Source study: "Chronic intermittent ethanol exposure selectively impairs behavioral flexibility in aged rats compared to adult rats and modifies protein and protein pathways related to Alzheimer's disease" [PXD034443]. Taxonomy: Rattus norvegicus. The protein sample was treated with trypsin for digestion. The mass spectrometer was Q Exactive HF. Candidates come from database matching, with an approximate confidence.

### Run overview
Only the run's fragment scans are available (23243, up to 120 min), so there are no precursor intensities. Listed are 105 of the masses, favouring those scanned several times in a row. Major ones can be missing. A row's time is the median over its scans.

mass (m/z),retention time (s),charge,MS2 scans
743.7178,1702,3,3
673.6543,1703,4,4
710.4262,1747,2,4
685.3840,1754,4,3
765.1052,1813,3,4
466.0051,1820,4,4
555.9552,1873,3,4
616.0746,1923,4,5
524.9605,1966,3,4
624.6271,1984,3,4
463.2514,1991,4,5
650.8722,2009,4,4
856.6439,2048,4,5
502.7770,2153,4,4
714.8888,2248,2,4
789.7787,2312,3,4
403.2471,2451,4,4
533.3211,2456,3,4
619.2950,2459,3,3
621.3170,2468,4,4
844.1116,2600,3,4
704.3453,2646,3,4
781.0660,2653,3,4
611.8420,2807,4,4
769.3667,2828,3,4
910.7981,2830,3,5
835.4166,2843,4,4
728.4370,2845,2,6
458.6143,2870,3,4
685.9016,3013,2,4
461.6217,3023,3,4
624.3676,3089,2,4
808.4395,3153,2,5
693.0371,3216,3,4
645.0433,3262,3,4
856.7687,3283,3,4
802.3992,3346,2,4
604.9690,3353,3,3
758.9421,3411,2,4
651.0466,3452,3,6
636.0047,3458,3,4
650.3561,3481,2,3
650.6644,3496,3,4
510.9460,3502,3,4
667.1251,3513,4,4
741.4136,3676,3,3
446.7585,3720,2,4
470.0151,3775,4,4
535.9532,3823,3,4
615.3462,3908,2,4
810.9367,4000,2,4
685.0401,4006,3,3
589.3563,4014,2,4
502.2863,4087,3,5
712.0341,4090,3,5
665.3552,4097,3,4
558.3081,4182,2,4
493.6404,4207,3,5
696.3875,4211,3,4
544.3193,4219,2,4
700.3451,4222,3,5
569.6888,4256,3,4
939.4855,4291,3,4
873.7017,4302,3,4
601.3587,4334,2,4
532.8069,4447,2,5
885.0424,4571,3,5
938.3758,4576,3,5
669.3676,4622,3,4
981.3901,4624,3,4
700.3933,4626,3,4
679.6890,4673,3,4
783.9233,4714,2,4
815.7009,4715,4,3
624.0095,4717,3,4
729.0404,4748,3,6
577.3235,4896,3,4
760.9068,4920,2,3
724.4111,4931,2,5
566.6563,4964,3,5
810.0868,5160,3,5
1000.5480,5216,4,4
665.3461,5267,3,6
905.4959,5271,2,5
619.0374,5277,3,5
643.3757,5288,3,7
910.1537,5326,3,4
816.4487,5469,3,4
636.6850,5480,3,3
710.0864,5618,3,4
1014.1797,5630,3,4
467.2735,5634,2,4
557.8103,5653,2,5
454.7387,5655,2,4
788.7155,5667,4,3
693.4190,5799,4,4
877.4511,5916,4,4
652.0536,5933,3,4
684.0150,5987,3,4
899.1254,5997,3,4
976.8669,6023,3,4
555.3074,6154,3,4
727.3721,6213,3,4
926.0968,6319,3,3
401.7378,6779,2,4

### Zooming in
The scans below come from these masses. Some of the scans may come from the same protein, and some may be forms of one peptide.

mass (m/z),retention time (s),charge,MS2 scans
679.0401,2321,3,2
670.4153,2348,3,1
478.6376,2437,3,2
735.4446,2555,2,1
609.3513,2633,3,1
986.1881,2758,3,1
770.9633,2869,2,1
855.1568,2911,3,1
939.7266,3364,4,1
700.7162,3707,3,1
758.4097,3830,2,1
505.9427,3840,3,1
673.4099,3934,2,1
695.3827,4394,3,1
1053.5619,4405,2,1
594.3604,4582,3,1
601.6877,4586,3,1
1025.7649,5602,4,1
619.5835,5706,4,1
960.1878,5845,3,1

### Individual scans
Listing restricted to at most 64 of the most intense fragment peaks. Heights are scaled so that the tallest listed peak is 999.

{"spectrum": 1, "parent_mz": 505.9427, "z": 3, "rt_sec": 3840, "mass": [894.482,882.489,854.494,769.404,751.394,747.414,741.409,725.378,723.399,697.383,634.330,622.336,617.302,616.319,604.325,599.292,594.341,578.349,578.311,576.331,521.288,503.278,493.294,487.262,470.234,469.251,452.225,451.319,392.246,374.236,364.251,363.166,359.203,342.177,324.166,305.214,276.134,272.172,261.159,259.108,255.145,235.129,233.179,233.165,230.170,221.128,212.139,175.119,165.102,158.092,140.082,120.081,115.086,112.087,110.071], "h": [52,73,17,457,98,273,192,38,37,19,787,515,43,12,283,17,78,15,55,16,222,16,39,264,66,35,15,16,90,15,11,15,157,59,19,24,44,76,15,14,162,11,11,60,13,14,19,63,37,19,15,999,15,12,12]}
Marked peaks:
112.087: R-NH3 immonium
120.081: F immonium
158.092: y1-NH3
175.119: y1
233.165: internal FI-CO
235.129: y4-H2O++
255.145: y2-NH3
261.159: internal FI
272.172: y2
276.134: internal FQ
305.214: intact tag
342.177: y3-NH3
359.203: y3
363.166: internal FQS
364.251: a1
392.246: b1
469.251: y4-H2O
470.234: y4-NH3
487.262: y4
493.294: a2
503.278: b2-H2O
521.288: b2
594.341: a3
604.325: b3-H2O
616.319: y5-H2O
617.302: y5-NH3
622.336: b3
634.330: y5
741.409: a4
747.414: y6
751.394: b4-H2O
769.404: b4
854.494: a5
882.489: b5
894.482: y7
Peptide call: (tmtpro)-SETFIFQSPR
Est. probability: 99%

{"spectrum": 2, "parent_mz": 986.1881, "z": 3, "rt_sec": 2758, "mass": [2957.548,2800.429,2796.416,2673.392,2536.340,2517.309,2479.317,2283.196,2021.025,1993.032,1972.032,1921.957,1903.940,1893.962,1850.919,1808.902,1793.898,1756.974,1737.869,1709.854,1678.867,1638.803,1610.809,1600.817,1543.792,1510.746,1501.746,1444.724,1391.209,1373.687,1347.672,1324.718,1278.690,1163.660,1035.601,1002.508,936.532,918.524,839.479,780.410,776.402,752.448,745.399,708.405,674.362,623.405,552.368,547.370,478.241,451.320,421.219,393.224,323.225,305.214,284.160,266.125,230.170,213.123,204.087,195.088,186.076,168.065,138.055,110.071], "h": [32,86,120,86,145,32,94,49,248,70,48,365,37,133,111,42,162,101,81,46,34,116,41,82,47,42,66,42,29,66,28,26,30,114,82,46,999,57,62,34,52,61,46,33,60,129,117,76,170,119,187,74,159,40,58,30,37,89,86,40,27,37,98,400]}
Marked peaks: no ion series assigned
Peptide call: no peptide assigned

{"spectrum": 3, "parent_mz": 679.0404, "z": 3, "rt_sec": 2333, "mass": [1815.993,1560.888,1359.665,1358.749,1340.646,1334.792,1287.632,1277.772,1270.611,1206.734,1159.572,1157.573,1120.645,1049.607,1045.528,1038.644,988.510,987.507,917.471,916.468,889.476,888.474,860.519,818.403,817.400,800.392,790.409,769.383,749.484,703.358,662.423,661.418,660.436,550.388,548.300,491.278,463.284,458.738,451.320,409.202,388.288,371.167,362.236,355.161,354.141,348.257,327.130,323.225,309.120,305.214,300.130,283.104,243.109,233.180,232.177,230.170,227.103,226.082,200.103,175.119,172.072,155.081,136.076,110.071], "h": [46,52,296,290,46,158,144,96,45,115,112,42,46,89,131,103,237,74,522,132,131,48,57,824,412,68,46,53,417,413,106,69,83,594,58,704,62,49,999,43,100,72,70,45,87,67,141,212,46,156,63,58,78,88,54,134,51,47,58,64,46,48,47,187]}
Marked peaks:
172.072: internal GN
200.103: internal QA
227.103: internal EP
243.109: internal NQ
300.130: internal GNQ
305.214: intact tag
327.130: internal PN(deam)N
362.236: b1
371.167: internal AGNQ
451.320: y1
463.284: a2
491.278: b2
550.388: y2
660.436: y3-H2O
661.418: y3-NH3
703.358: b4
749.484: y4
817.400: b5
860.519: y5-NH3
888.474: a6
916.468: b6
987.507: b7
1340.646: b11-NH3
Peptide call: (tmtpro)-GEPN(deam)NVAGNQAQVK(tmtpro)
Est. probability: 95%

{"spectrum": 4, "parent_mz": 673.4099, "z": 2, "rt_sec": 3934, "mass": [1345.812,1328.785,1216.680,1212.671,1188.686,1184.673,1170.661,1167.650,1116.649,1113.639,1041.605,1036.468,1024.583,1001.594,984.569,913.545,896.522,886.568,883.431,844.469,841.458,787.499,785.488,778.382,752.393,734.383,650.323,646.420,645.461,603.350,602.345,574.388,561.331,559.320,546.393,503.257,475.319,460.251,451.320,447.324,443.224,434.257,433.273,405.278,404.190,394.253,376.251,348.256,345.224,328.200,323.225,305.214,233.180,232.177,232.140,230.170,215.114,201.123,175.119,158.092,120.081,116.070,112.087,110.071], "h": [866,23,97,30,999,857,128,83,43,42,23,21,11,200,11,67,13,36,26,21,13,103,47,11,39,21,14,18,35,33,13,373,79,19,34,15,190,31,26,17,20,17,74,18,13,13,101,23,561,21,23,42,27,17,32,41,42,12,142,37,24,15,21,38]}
Marked peaks:
112.087: R-NH3 immonium
158.092: y1-NH3
175.119: y1
215.114: y2-NH3
232.140: y2
305.214: intact tag
328.200: y3-NH3
345.224: y3
405.278: a1
433.273: b1
443.224: y4-NH3
460.251: y4
559.320: y5
561.331: b2
646.420: a3
785.488: y7
787.499: b4
886.568: b5
896.522: y8-NH3
913.545: y8
984.569: b6-NH3
1001.594: b6
1345.812: precursor
Peptide call: (tmtpro)-QQLLVDIGR
Est. probability: 99%

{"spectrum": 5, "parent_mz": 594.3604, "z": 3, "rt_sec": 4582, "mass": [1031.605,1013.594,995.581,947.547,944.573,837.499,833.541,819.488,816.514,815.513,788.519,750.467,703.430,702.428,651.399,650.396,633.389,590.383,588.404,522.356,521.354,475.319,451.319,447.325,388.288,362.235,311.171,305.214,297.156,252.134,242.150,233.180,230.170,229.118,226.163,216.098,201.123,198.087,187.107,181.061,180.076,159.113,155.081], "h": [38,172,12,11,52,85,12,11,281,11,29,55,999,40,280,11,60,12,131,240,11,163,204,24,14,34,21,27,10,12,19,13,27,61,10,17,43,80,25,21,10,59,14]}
Marked peaks:
159.113: internal SV-CO
187.107: internal SV
198.087: internal QS-H2O
201.123: internal LD-CO
216.098: internal QS
226.163: y1++
229.118: internal LD
242.150: internal IQ
305.214: intact tag
362.235: b1
447.325: a2
451.319: y1
475.319: b2
522.356: y2
588.404: b3
633.389: y3-H2O
651.399: y3
703.430: b4
750.467: y4
788.519: a5
816.514: b5
819.488: y5-H2O
837.499: y5
944.573: b6
947.547: y6-H2O
1013.594: b7-H2O
1031.605: b7
Peptide call: (tmtpro)-GILDIQSVEAK(tmtpro)
Est. probability: 99%

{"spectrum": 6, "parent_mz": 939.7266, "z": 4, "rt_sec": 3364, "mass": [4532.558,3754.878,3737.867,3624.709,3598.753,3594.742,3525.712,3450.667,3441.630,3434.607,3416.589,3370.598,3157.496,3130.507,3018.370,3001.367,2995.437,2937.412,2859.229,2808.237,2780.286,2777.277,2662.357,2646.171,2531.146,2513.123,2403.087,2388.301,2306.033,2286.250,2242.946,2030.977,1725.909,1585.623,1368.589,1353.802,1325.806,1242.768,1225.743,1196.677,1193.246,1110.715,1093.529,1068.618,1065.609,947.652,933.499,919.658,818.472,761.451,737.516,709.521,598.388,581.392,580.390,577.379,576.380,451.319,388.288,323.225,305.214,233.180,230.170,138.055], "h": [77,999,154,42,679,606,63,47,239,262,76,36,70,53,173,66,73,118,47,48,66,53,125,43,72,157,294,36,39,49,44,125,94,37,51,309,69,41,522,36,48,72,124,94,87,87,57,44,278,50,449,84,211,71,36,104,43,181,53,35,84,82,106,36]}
Marked peaks:
305.214: intact tag
451.319: y1
598.388: y2
709.521: a1
737.516: b1
761.451: y3
818.472: y4
919.658: a3
933.499: y5
947.652: b3
1093.529: y6
1110.715: b4
1225.743: b5
1325.806: a6
1353.802: b6
1368.589: y8
1725.909: b9
2030.977: y11
2306.033: y13
2388.301: b12
2403.087: y14
2513.123: y15-H2O
2531.146: y15
2646.171: y16
2995.437: b17
3001.367: y19-H2O
Peptide call: (tmtpro)-K(tmtpro)PLYDQPC(cam)DK(tmtpro)ETC(cam)DC(cam)DGYFK(tmtpro)
Est. probability: 99%

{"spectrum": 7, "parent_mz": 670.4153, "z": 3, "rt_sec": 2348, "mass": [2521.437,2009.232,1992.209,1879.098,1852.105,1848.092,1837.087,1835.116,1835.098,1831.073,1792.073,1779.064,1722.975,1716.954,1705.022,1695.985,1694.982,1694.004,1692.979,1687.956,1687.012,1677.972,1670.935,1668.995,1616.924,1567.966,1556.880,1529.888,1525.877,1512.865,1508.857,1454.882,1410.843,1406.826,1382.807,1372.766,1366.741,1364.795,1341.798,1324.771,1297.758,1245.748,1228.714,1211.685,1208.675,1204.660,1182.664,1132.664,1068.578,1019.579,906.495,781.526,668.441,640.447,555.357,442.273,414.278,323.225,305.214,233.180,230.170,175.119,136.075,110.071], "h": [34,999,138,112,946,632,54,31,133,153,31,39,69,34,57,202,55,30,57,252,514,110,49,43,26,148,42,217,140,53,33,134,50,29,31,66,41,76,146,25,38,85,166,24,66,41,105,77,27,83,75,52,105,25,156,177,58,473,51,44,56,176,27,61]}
Marked peaks: no ion series assigned
Peptide call: unassigned

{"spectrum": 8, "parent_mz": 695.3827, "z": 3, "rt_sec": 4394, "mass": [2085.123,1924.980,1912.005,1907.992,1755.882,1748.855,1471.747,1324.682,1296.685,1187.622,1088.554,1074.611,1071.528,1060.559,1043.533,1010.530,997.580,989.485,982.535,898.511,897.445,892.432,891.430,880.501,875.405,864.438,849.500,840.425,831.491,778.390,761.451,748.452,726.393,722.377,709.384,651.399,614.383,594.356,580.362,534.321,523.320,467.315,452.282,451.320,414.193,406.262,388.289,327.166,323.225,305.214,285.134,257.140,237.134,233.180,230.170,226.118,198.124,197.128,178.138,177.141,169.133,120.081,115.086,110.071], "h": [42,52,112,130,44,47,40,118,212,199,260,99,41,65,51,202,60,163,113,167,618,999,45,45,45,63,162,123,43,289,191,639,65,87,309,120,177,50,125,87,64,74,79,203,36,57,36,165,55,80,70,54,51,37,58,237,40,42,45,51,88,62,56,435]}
Marked peaks:
120.081: F immonium
305.214: intact tag
327.166: internal PQT
451.320: y1
452.282: b1
523.320: b2
580.362: y2
594.356: b3
651.399: y3
709.384: b4
748.452: y4
831.491: y5-H2O
840.425: b5
849.500: y5
897.445: b6
982.535: a7
1010.530: b7
1074.611: y7
Peptide call: (tmtpro)-FAADMGIPQTPAEK(tmtpro)
Est. probability: 99%

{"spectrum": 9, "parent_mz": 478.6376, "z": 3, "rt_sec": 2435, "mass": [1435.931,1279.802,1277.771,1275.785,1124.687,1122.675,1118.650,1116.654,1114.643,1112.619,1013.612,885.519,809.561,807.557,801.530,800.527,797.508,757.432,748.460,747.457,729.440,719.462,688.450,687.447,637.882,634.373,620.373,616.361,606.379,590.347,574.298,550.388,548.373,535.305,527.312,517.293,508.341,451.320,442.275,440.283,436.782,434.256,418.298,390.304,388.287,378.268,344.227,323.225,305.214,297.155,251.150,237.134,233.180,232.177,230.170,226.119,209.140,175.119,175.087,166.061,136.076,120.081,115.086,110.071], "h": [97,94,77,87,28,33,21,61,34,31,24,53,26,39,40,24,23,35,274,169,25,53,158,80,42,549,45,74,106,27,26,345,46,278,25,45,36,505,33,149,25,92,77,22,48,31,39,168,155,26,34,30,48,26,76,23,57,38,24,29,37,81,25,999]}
Marked peaks:
110.071: H immonium
209.140: internal HV-CO
237.134: internal HV
251.150: internal IH
305.214: intact tag
344.227: y3++
434.256: b1
451.320: y1
517.293: b2-H2O
535.305: b2
550.388: y2
606.379: a3
616.361: b3-H2O
634.373: b3
687.447: y3
719.462: a4
729.440: b4-H2O
747.457: b4
800.527: y4
Peptide call: (tmtpro)-ETVIHVK(tmtpro)
Est. probability: 99%

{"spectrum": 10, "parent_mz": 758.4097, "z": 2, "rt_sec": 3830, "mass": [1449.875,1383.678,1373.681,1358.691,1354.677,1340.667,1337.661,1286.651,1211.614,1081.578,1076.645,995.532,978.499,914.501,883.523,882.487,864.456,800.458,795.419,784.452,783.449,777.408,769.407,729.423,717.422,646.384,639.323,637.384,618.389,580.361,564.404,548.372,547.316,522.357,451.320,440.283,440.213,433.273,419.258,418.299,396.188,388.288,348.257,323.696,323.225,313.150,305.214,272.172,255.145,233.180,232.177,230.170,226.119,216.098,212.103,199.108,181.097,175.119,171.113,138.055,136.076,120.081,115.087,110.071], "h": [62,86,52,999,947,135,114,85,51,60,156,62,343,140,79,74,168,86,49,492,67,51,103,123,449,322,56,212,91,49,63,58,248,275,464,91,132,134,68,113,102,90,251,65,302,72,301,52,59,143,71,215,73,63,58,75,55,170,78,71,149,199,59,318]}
Same neutral mass as scan 1, at another charge and at about the same time. Recurring here: scan 1's b4, b5, y1 and y2.
Marked peaks:
120.081: F immonium
175.119: y1
255.145: y2-NH3
272.172: y2
305.214: intact tag
769.407: b4
882.487: b5
978.499: y8-NH3
995.532: y8
Peptide call: (tmtpro)-SETFIFQSPR
Est. probability: 90%

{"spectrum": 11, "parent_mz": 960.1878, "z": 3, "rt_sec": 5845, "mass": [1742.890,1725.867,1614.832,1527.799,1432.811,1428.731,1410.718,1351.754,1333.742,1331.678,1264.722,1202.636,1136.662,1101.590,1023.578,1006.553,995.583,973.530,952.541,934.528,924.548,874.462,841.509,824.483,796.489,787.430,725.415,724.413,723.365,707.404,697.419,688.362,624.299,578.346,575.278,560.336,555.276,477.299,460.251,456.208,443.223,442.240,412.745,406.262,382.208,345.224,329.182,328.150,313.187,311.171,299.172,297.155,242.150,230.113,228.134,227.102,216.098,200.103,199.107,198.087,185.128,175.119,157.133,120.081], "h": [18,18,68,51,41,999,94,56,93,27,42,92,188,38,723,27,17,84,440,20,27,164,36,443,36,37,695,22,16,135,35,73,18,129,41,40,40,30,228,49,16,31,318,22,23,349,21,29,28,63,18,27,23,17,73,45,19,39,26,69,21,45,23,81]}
Marked peaks:
175.119: y1
995.583: a7
1006.553: b7-NH3
1023.578: b7
1136.662: b8
1202.636: y10
1264.722: b9
1614.832: y14
1725.867: y15-NH3
1742.890: y15
Peptide call: (tmtpro)-YVAQLSGIQTQ(-nh3)ISSLEEQLSQIR
Est. probability: 30%
Other contenders: (tmtpro)-YVAQLSGIQTQISSLEEQLSQ(-nh3)IR [10%]; none of these [60%]
The site of the modification is ambiguous.

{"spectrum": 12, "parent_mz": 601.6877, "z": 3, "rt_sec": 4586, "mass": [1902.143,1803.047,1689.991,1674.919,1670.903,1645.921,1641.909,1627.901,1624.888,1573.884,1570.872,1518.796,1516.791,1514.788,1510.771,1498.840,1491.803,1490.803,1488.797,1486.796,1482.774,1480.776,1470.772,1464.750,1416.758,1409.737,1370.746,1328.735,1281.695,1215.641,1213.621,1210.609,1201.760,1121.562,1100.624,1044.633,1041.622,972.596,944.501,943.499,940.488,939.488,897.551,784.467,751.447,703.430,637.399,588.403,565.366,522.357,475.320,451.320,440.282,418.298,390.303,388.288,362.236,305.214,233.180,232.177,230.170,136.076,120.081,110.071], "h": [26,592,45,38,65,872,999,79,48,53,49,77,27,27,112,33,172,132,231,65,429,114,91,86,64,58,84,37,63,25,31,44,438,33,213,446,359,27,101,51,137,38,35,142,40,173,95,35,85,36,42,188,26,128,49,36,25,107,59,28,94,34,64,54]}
Marked peaks:
305.214: intact tag
362.236: b1
451.320: y1
475.320: b2
522.357: y2
588.403: b3
703.430: b4
1100.624: y7
1215.641: y8
1281.695: b9
1328.735: y9
1803.047: precursor
Peptide call: (tmtpro)-GILDIQSVEAK(tmtpro) and a sodium ion in place of a proton (+21.982 Da), position not fixed by the fragments
Est. probability: 40%
Other contenders: none of these [60%]

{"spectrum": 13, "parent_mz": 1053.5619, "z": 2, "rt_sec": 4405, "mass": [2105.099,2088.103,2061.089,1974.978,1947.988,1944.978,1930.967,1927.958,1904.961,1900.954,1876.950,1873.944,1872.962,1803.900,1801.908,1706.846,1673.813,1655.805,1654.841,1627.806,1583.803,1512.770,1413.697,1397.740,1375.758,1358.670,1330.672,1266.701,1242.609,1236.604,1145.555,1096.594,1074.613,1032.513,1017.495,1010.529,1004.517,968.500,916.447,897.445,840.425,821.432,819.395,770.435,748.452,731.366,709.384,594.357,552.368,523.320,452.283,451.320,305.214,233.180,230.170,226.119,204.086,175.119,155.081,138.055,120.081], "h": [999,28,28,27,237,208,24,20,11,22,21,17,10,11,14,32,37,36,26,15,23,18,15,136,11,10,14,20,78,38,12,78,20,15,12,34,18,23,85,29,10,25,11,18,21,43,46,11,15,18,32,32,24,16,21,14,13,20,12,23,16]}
Marked peaks: no ion series assigned
Peptide call: none found

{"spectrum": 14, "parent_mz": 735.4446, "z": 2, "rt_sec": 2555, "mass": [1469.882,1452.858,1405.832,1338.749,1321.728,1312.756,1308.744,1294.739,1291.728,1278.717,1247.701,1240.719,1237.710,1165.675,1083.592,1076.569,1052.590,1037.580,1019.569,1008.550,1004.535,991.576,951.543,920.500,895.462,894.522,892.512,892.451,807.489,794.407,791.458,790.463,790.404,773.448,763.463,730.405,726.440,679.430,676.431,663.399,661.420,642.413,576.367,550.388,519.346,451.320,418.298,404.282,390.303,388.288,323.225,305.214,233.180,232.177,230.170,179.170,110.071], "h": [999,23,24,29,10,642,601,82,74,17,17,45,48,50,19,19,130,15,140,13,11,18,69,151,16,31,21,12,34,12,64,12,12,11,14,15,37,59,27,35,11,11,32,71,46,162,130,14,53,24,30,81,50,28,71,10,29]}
Marked peaks:
305.214: intact tag
390.303: a1
418.298: b1
451.320: y1
519.346: b2
550.388: y2
576.367: b3
661.420: y3-H2O
663.399: b4
679.430: y3
726.440: precursor-H2O++
763.463: a5
773.448: b5-H2O
790.463: y4-NH3
791.458: b5
807.489: y4
894.522: y5
920.500: b6
951.543: y6
991.576: a7
1019.569: b7
1052.590: y7
1469.882: precursor
Peptide call: (tmtpro)-LTGSQEVK(tmtpro)
Est. probability: 99%

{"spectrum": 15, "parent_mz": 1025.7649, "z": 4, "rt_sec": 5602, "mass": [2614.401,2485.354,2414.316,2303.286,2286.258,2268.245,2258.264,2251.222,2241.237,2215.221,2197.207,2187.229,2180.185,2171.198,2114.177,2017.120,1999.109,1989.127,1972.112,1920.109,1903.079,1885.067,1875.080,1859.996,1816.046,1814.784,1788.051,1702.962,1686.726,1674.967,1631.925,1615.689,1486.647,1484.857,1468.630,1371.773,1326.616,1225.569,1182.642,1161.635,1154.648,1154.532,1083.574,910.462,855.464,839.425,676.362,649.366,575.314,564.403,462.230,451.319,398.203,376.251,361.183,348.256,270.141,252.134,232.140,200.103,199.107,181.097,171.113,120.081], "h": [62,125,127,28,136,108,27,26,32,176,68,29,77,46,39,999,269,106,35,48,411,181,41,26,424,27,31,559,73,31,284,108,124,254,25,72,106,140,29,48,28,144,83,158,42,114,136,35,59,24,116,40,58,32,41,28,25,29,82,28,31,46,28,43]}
Marked peaks:
120.081: F immonium
171.113: internal PT-CO
181.097: y3++
199.107: internal PT
200.103: internal AQ
232.140: y2
348.256: a1
361.183: y3
376.251: b1
398.203: internal PTAQ
462.230: y4
575.314: y5
649.366: b4
676.362: y6
839.425: y7
910.462: y8
1154.532: y10
1161.635: b8
1225.569: y11
1326.616: y12
1371.773: b10
1468.630: y13-H2O
1484.857: b11
1486.647: y13
1615.689: y14
1631.925: b12
1674.967: a13
1686.726: y15
1702.962: b13
1788.051: a14
1814.784: y16
1816.046: b14
1875.080: a15
1885.067: b15-H2O
1903.079: b15
1989.127: a16
1999.109: b16-H2O
2017.120: b16
2114.177: b17
2187.229: a18
2197.207: b18-H2O
2215.221: b18
2258.264: a19
2268.245: b19-H2O
2286.258: b19
2414.316: b20
2485.354: b21
2614.401: b22
Peptide call: (tmtpro)-AMAAINERPIIFALSNPTAQAEC(cam)TAEDAYTLTEGR
Est. probability: 99%

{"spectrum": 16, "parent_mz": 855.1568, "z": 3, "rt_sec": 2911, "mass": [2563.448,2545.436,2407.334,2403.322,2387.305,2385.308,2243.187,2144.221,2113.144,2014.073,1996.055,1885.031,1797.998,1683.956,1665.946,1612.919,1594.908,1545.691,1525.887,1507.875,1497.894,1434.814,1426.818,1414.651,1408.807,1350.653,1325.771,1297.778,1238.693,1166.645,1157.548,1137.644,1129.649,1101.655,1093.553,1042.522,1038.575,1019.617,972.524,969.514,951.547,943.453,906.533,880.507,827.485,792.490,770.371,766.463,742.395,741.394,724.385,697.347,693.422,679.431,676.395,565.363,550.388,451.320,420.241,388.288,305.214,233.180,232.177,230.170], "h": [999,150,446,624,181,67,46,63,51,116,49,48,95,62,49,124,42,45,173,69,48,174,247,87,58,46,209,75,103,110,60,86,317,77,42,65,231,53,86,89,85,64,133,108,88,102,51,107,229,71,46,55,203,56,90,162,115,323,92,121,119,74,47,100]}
Marked peaks:
305.214: intact tag
420.241: b1
451.320: y1
550.388: y2
679.431: y3
697.347: b3
766.463: y4
880.507: y5
951.547: y6
1038.575: y7
1101.655: a4
1129.649: b4
1137.644: y8
1238.693: y9
1297.778: a6
1325.771: b6
1408.807: b7-H2O
1426.818: b7
1434.814: y11
1497.894: a8
1507.875: b8-H2O
1525.887: b8
1594.908: b9-H2O
1612.919: b9
1665.946: b10-H2O
1683.956: b10
1797.998: b11
1885.031: b12
1996.055: b13-H2O
2014.073: b13
2113.144: b14
2144.221: y14
2563.448: precursor
Peptide call: (tmtpro)-DYNK(tmtpro)PVTVSANSEVK(tmtpro)
Est. probability: 99%

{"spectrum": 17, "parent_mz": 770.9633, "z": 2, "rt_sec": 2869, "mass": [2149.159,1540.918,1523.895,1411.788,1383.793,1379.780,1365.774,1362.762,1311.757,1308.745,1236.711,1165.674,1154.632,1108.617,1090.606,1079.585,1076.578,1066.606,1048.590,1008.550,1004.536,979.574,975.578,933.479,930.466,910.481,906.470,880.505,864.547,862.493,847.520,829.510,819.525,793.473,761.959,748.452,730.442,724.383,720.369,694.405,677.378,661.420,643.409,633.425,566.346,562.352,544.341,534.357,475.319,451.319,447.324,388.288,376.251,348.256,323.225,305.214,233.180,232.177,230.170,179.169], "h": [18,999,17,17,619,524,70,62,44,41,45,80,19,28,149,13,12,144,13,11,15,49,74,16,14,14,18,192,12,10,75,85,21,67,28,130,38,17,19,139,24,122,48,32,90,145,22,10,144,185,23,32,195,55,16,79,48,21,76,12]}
Marked peaks:
305.214: intact tag
348.256: a1
376.251: b1
447.324: a2
451.319: y1
475.319: b2
534.357: a3
544.341: b3-H2O
562.352: b3
566.346: y2
633.425: a4
643.409: b4-H2O
661.420: b4
677.378: y3-NH3
694.405: y3
730.442: b5-H2O
748.452: b5
761.959: precursor-H2O++
793.473: y4
819.525: a6
829.510: b6-H2O
847.520: b6
862.493: y5-H2O
880.505: y5
975.578: b7
979.574: y6
1048.590: y7-H2O
1066.606: y7
1090.606: b8
1165.674: y8
1540.918: precursor
Peptide call: (tmtpro)-AVSVSVQDK(tmtpro)
Est. probability: 99%

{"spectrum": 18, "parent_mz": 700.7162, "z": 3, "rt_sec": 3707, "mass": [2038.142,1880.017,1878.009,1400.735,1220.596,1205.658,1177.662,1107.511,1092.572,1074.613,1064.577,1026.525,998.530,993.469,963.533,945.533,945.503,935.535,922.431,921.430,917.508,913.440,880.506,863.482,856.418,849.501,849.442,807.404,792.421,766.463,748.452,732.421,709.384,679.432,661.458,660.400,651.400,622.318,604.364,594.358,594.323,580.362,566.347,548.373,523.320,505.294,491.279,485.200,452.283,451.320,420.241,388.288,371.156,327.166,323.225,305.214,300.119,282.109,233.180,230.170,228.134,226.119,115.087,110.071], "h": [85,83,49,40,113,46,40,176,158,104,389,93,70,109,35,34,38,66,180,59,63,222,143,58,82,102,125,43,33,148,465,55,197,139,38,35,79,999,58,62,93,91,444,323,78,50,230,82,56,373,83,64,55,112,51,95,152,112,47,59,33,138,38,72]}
Relative to scan 8, this peptide measures about 16.00 Da heavier. Recurring here: that scan's b3, b4, y1, y2, y3, y4, y5 and y7. Shifted by that mass: that scan's b5 to 856.418, b6 to 913.440, b7 to 1026.525.
Marked peaks:
305.214: intact tag
327.166: internal PQT
451.320: y1
452.283: b1
523.320: b2
580.362: y2
594.358: b3
651.400: y3
709.384: b4
748.452: y4
792.421: b5-CH4SO
849.442: b6-CH4SO
849.501: y5
856.418: b5
913.440: b6
998.530: a7
1026.525: b7
1074.613: y7
Peptide call: (tmtpro)-FAADM(ox)GIPQTPAEK(tmtpro)
Est. probability: 99%

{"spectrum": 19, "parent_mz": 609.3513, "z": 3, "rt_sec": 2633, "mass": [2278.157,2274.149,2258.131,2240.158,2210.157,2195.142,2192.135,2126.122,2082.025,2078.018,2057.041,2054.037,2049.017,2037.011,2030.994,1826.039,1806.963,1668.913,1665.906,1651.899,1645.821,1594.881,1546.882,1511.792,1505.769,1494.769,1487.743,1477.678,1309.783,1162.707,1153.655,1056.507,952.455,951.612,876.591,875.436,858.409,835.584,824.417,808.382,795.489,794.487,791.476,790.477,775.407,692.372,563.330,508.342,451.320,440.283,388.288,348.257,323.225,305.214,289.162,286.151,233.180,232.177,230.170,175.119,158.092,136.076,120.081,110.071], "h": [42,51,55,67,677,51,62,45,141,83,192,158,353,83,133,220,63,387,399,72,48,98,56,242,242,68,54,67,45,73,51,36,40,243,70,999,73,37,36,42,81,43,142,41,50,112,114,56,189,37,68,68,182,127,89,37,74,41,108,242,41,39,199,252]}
Marked peaks:
120.081: F immonium
158.092: y1-NH3
175.119: y1
289.162: y2
305.214: intact tag
858.409: y7-NH3
875.436: y7
951.612: b3
1162.707: b5
1309.783: b6
1826.039: precursor
Peptide call: (tmtpro)-K(tmtpro)VDPNFVENR
Est. probability: 99%

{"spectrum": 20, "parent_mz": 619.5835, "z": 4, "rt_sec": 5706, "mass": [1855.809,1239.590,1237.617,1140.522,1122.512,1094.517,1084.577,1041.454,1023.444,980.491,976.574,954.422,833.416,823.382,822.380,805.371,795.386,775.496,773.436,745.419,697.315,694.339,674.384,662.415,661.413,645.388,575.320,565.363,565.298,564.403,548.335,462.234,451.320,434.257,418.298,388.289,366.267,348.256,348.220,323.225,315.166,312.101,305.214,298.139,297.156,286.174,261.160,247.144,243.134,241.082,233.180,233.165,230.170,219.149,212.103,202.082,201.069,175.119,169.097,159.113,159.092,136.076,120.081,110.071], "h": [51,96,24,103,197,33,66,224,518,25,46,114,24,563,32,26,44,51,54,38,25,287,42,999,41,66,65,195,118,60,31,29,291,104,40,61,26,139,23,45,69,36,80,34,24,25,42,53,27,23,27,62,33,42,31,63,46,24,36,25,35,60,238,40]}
Marked peaks:
120.081: F immonium
202.082: internal SN
212.103: internal PN
219.149: internal VF-CO
233.165: internal FI-CO
247.144: internal VF
261.160: internal FI
286.174: internal SVV
297.156: internal ISN-H2O
305.214: intact tag
315.166: internal ISN
434.257: b1
451.320: y1
462.234: internal FISN
548.335: y2-NH3
565.298: b2
565.363: y2
645.388: y3-NH3
662.415: y3
694.339: b3
775.496: y4
795.386: a4
805.371: b4-H2O
823.382: b4
954.422: b5
976.574: y6
1023.444: b6-H2O
1041.454: b6
1122.512: b7-H2O
1140.522: b7
1239.590: b8
Peptide call: (tmtpro)-EMEEMSVVFISNLPNK(tmtpro)
Est. probability: 99%

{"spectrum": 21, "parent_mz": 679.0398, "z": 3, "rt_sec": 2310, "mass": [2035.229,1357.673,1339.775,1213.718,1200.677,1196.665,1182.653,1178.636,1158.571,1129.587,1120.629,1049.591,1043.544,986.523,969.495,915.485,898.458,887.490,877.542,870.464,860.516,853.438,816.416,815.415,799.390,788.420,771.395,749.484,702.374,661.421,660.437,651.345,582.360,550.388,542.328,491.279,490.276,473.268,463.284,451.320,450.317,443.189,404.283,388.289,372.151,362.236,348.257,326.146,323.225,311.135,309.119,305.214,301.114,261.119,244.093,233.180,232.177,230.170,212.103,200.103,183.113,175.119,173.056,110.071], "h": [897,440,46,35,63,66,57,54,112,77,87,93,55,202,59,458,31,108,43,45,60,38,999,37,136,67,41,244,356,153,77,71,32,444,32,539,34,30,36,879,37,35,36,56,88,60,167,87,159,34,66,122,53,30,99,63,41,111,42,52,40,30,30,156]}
Same precursor as scan 3 and at about the same time. A modification may sit on another residue here, which would move the fragments between the two sites. The peaks in common include scan 3's b1, b2, y1, y2 and y4.
Marked peaks:
173.056: internal GN(deam)
200.103: internal QA
212.103: internal PN
244.093: internal N(deam)Q
301.114: internal GN(deam)Q
305.214: intact tag
326.146: internal PNN
362.236: b1
372.151: internal AGN(deam)Q
443.189: internal N(deam)QAQ
451.320: y1
463.284: a2
473.268: b2-H2O
491.279: b2
550.388: y2
660.437: y3-H2O
661.421: y3-NH3
702.374: b4
749.484: y4
788.420: a5
799.390: b5-NH3
816.416: b5
860.516: y5-NH3
877.542: y5
887.490: a6
898.458: b6-NH3
915.485: b6
969.495: b7-NH3
986.523: b7
1043.544: b8
1049.591: y7
1120.629: y8
1158.571: b9
1357.673: b11
Peptide call: (tmtpro)-GEPNNVAGN(deam)QAQVK(tmtpro)
Est. probability: 99%

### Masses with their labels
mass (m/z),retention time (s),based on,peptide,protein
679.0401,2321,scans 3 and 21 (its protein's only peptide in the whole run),(tmtpro)-GEPNNVAGN(deam)QAQVK(tmtpro),Fkbp4 (rests on one peptide)
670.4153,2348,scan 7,unknown,-
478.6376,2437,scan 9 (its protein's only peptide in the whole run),(tmtpro)-ETVIHVK(tmtpro),Pals1 (rests on one peptide)
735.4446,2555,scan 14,(tmtpro)-LTGSQEVK(tmtpro),Mpp3
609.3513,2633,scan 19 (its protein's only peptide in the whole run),(tmtpro)-K(tmtpro)VDPNFVENR,Pecam (rests on one peptide)
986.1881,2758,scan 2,unknown,-
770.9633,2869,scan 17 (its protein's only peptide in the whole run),(tmtpro)-AVSVSVQDK(tmtpro),RGD1562502 protein (B2RYV5) (rests on one peptide)
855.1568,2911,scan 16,(tmtpro)-DYNK(tmtpro)PVTVSANSEVK(tmtpro),Zfp638
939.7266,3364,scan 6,(tmtpro)-K(tmtpro)PLYDQPC(cam)DK(tmtpro)ETC(cam)DC(cam)DGYFK(tmtpro),Mpp3
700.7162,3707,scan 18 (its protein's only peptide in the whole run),(tmtpro)-FAADM(ox)GIPQTPAEK(tmtpro),Asrgl1 (rests on one peptide)
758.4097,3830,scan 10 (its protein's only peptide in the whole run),(tmtpro)-SETFIFQSPR,Ap3s1 (rests on one peptide)
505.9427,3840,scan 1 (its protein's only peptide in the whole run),(tmtpro)-SETFIFQSPR,Ap3s1 (rests on one peptide)
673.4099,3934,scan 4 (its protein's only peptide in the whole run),(tmtpro)-QQLLVDIGR,Gsdmd (rests on one peptide)
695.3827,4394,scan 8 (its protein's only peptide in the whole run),(tmtpro)-FAADMGIPQTPAEK(tmtpro),Asrgl1 (rests on one peptide)
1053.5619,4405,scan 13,unknown,-
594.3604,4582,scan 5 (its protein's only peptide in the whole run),(tmtpro)-GILDIQSVEAK(tmtpro),Svip (rests on one peptide)
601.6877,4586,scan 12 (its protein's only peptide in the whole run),"(tmtpro)-GILDIQSVEAK(tmtpro), carrying a sodium ion in place of a proton (+21.982 Da) at an undetermined site (only a guess)","Svip, if the peptide is right (rests on one peptide)"
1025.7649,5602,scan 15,(tmtpro)-AMAAINERPIIFALSNPTAQAEC(cam)TAEDAYTLTEGR,Me2
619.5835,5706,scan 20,(tmtpro)-EMEEMSVVFISNLPNK(tmtpro),Zfp638
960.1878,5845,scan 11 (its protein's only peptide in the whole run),(tmtpro)-YVAQLSGIQTQ(-nh3)ISSLEEQLSQIR (only a guess),"Krt24 (or a close relative), a contaminant, if the peptide is right (rests on one peptide)"

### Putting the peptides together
- Scans 6 and 14: 2 peptides of MAGUK p55 subfamily member 3 (Mpp3, O88954). These scans cover residues 313-332 and 351-358 of its 585 residues.
- Scans 16 and 20: 2 peptides of Zinc finger protein 638 (Zfp638, A0ABK0LYF2). These scans cover residues 947-961 and 992-1007 of its 2017 residues.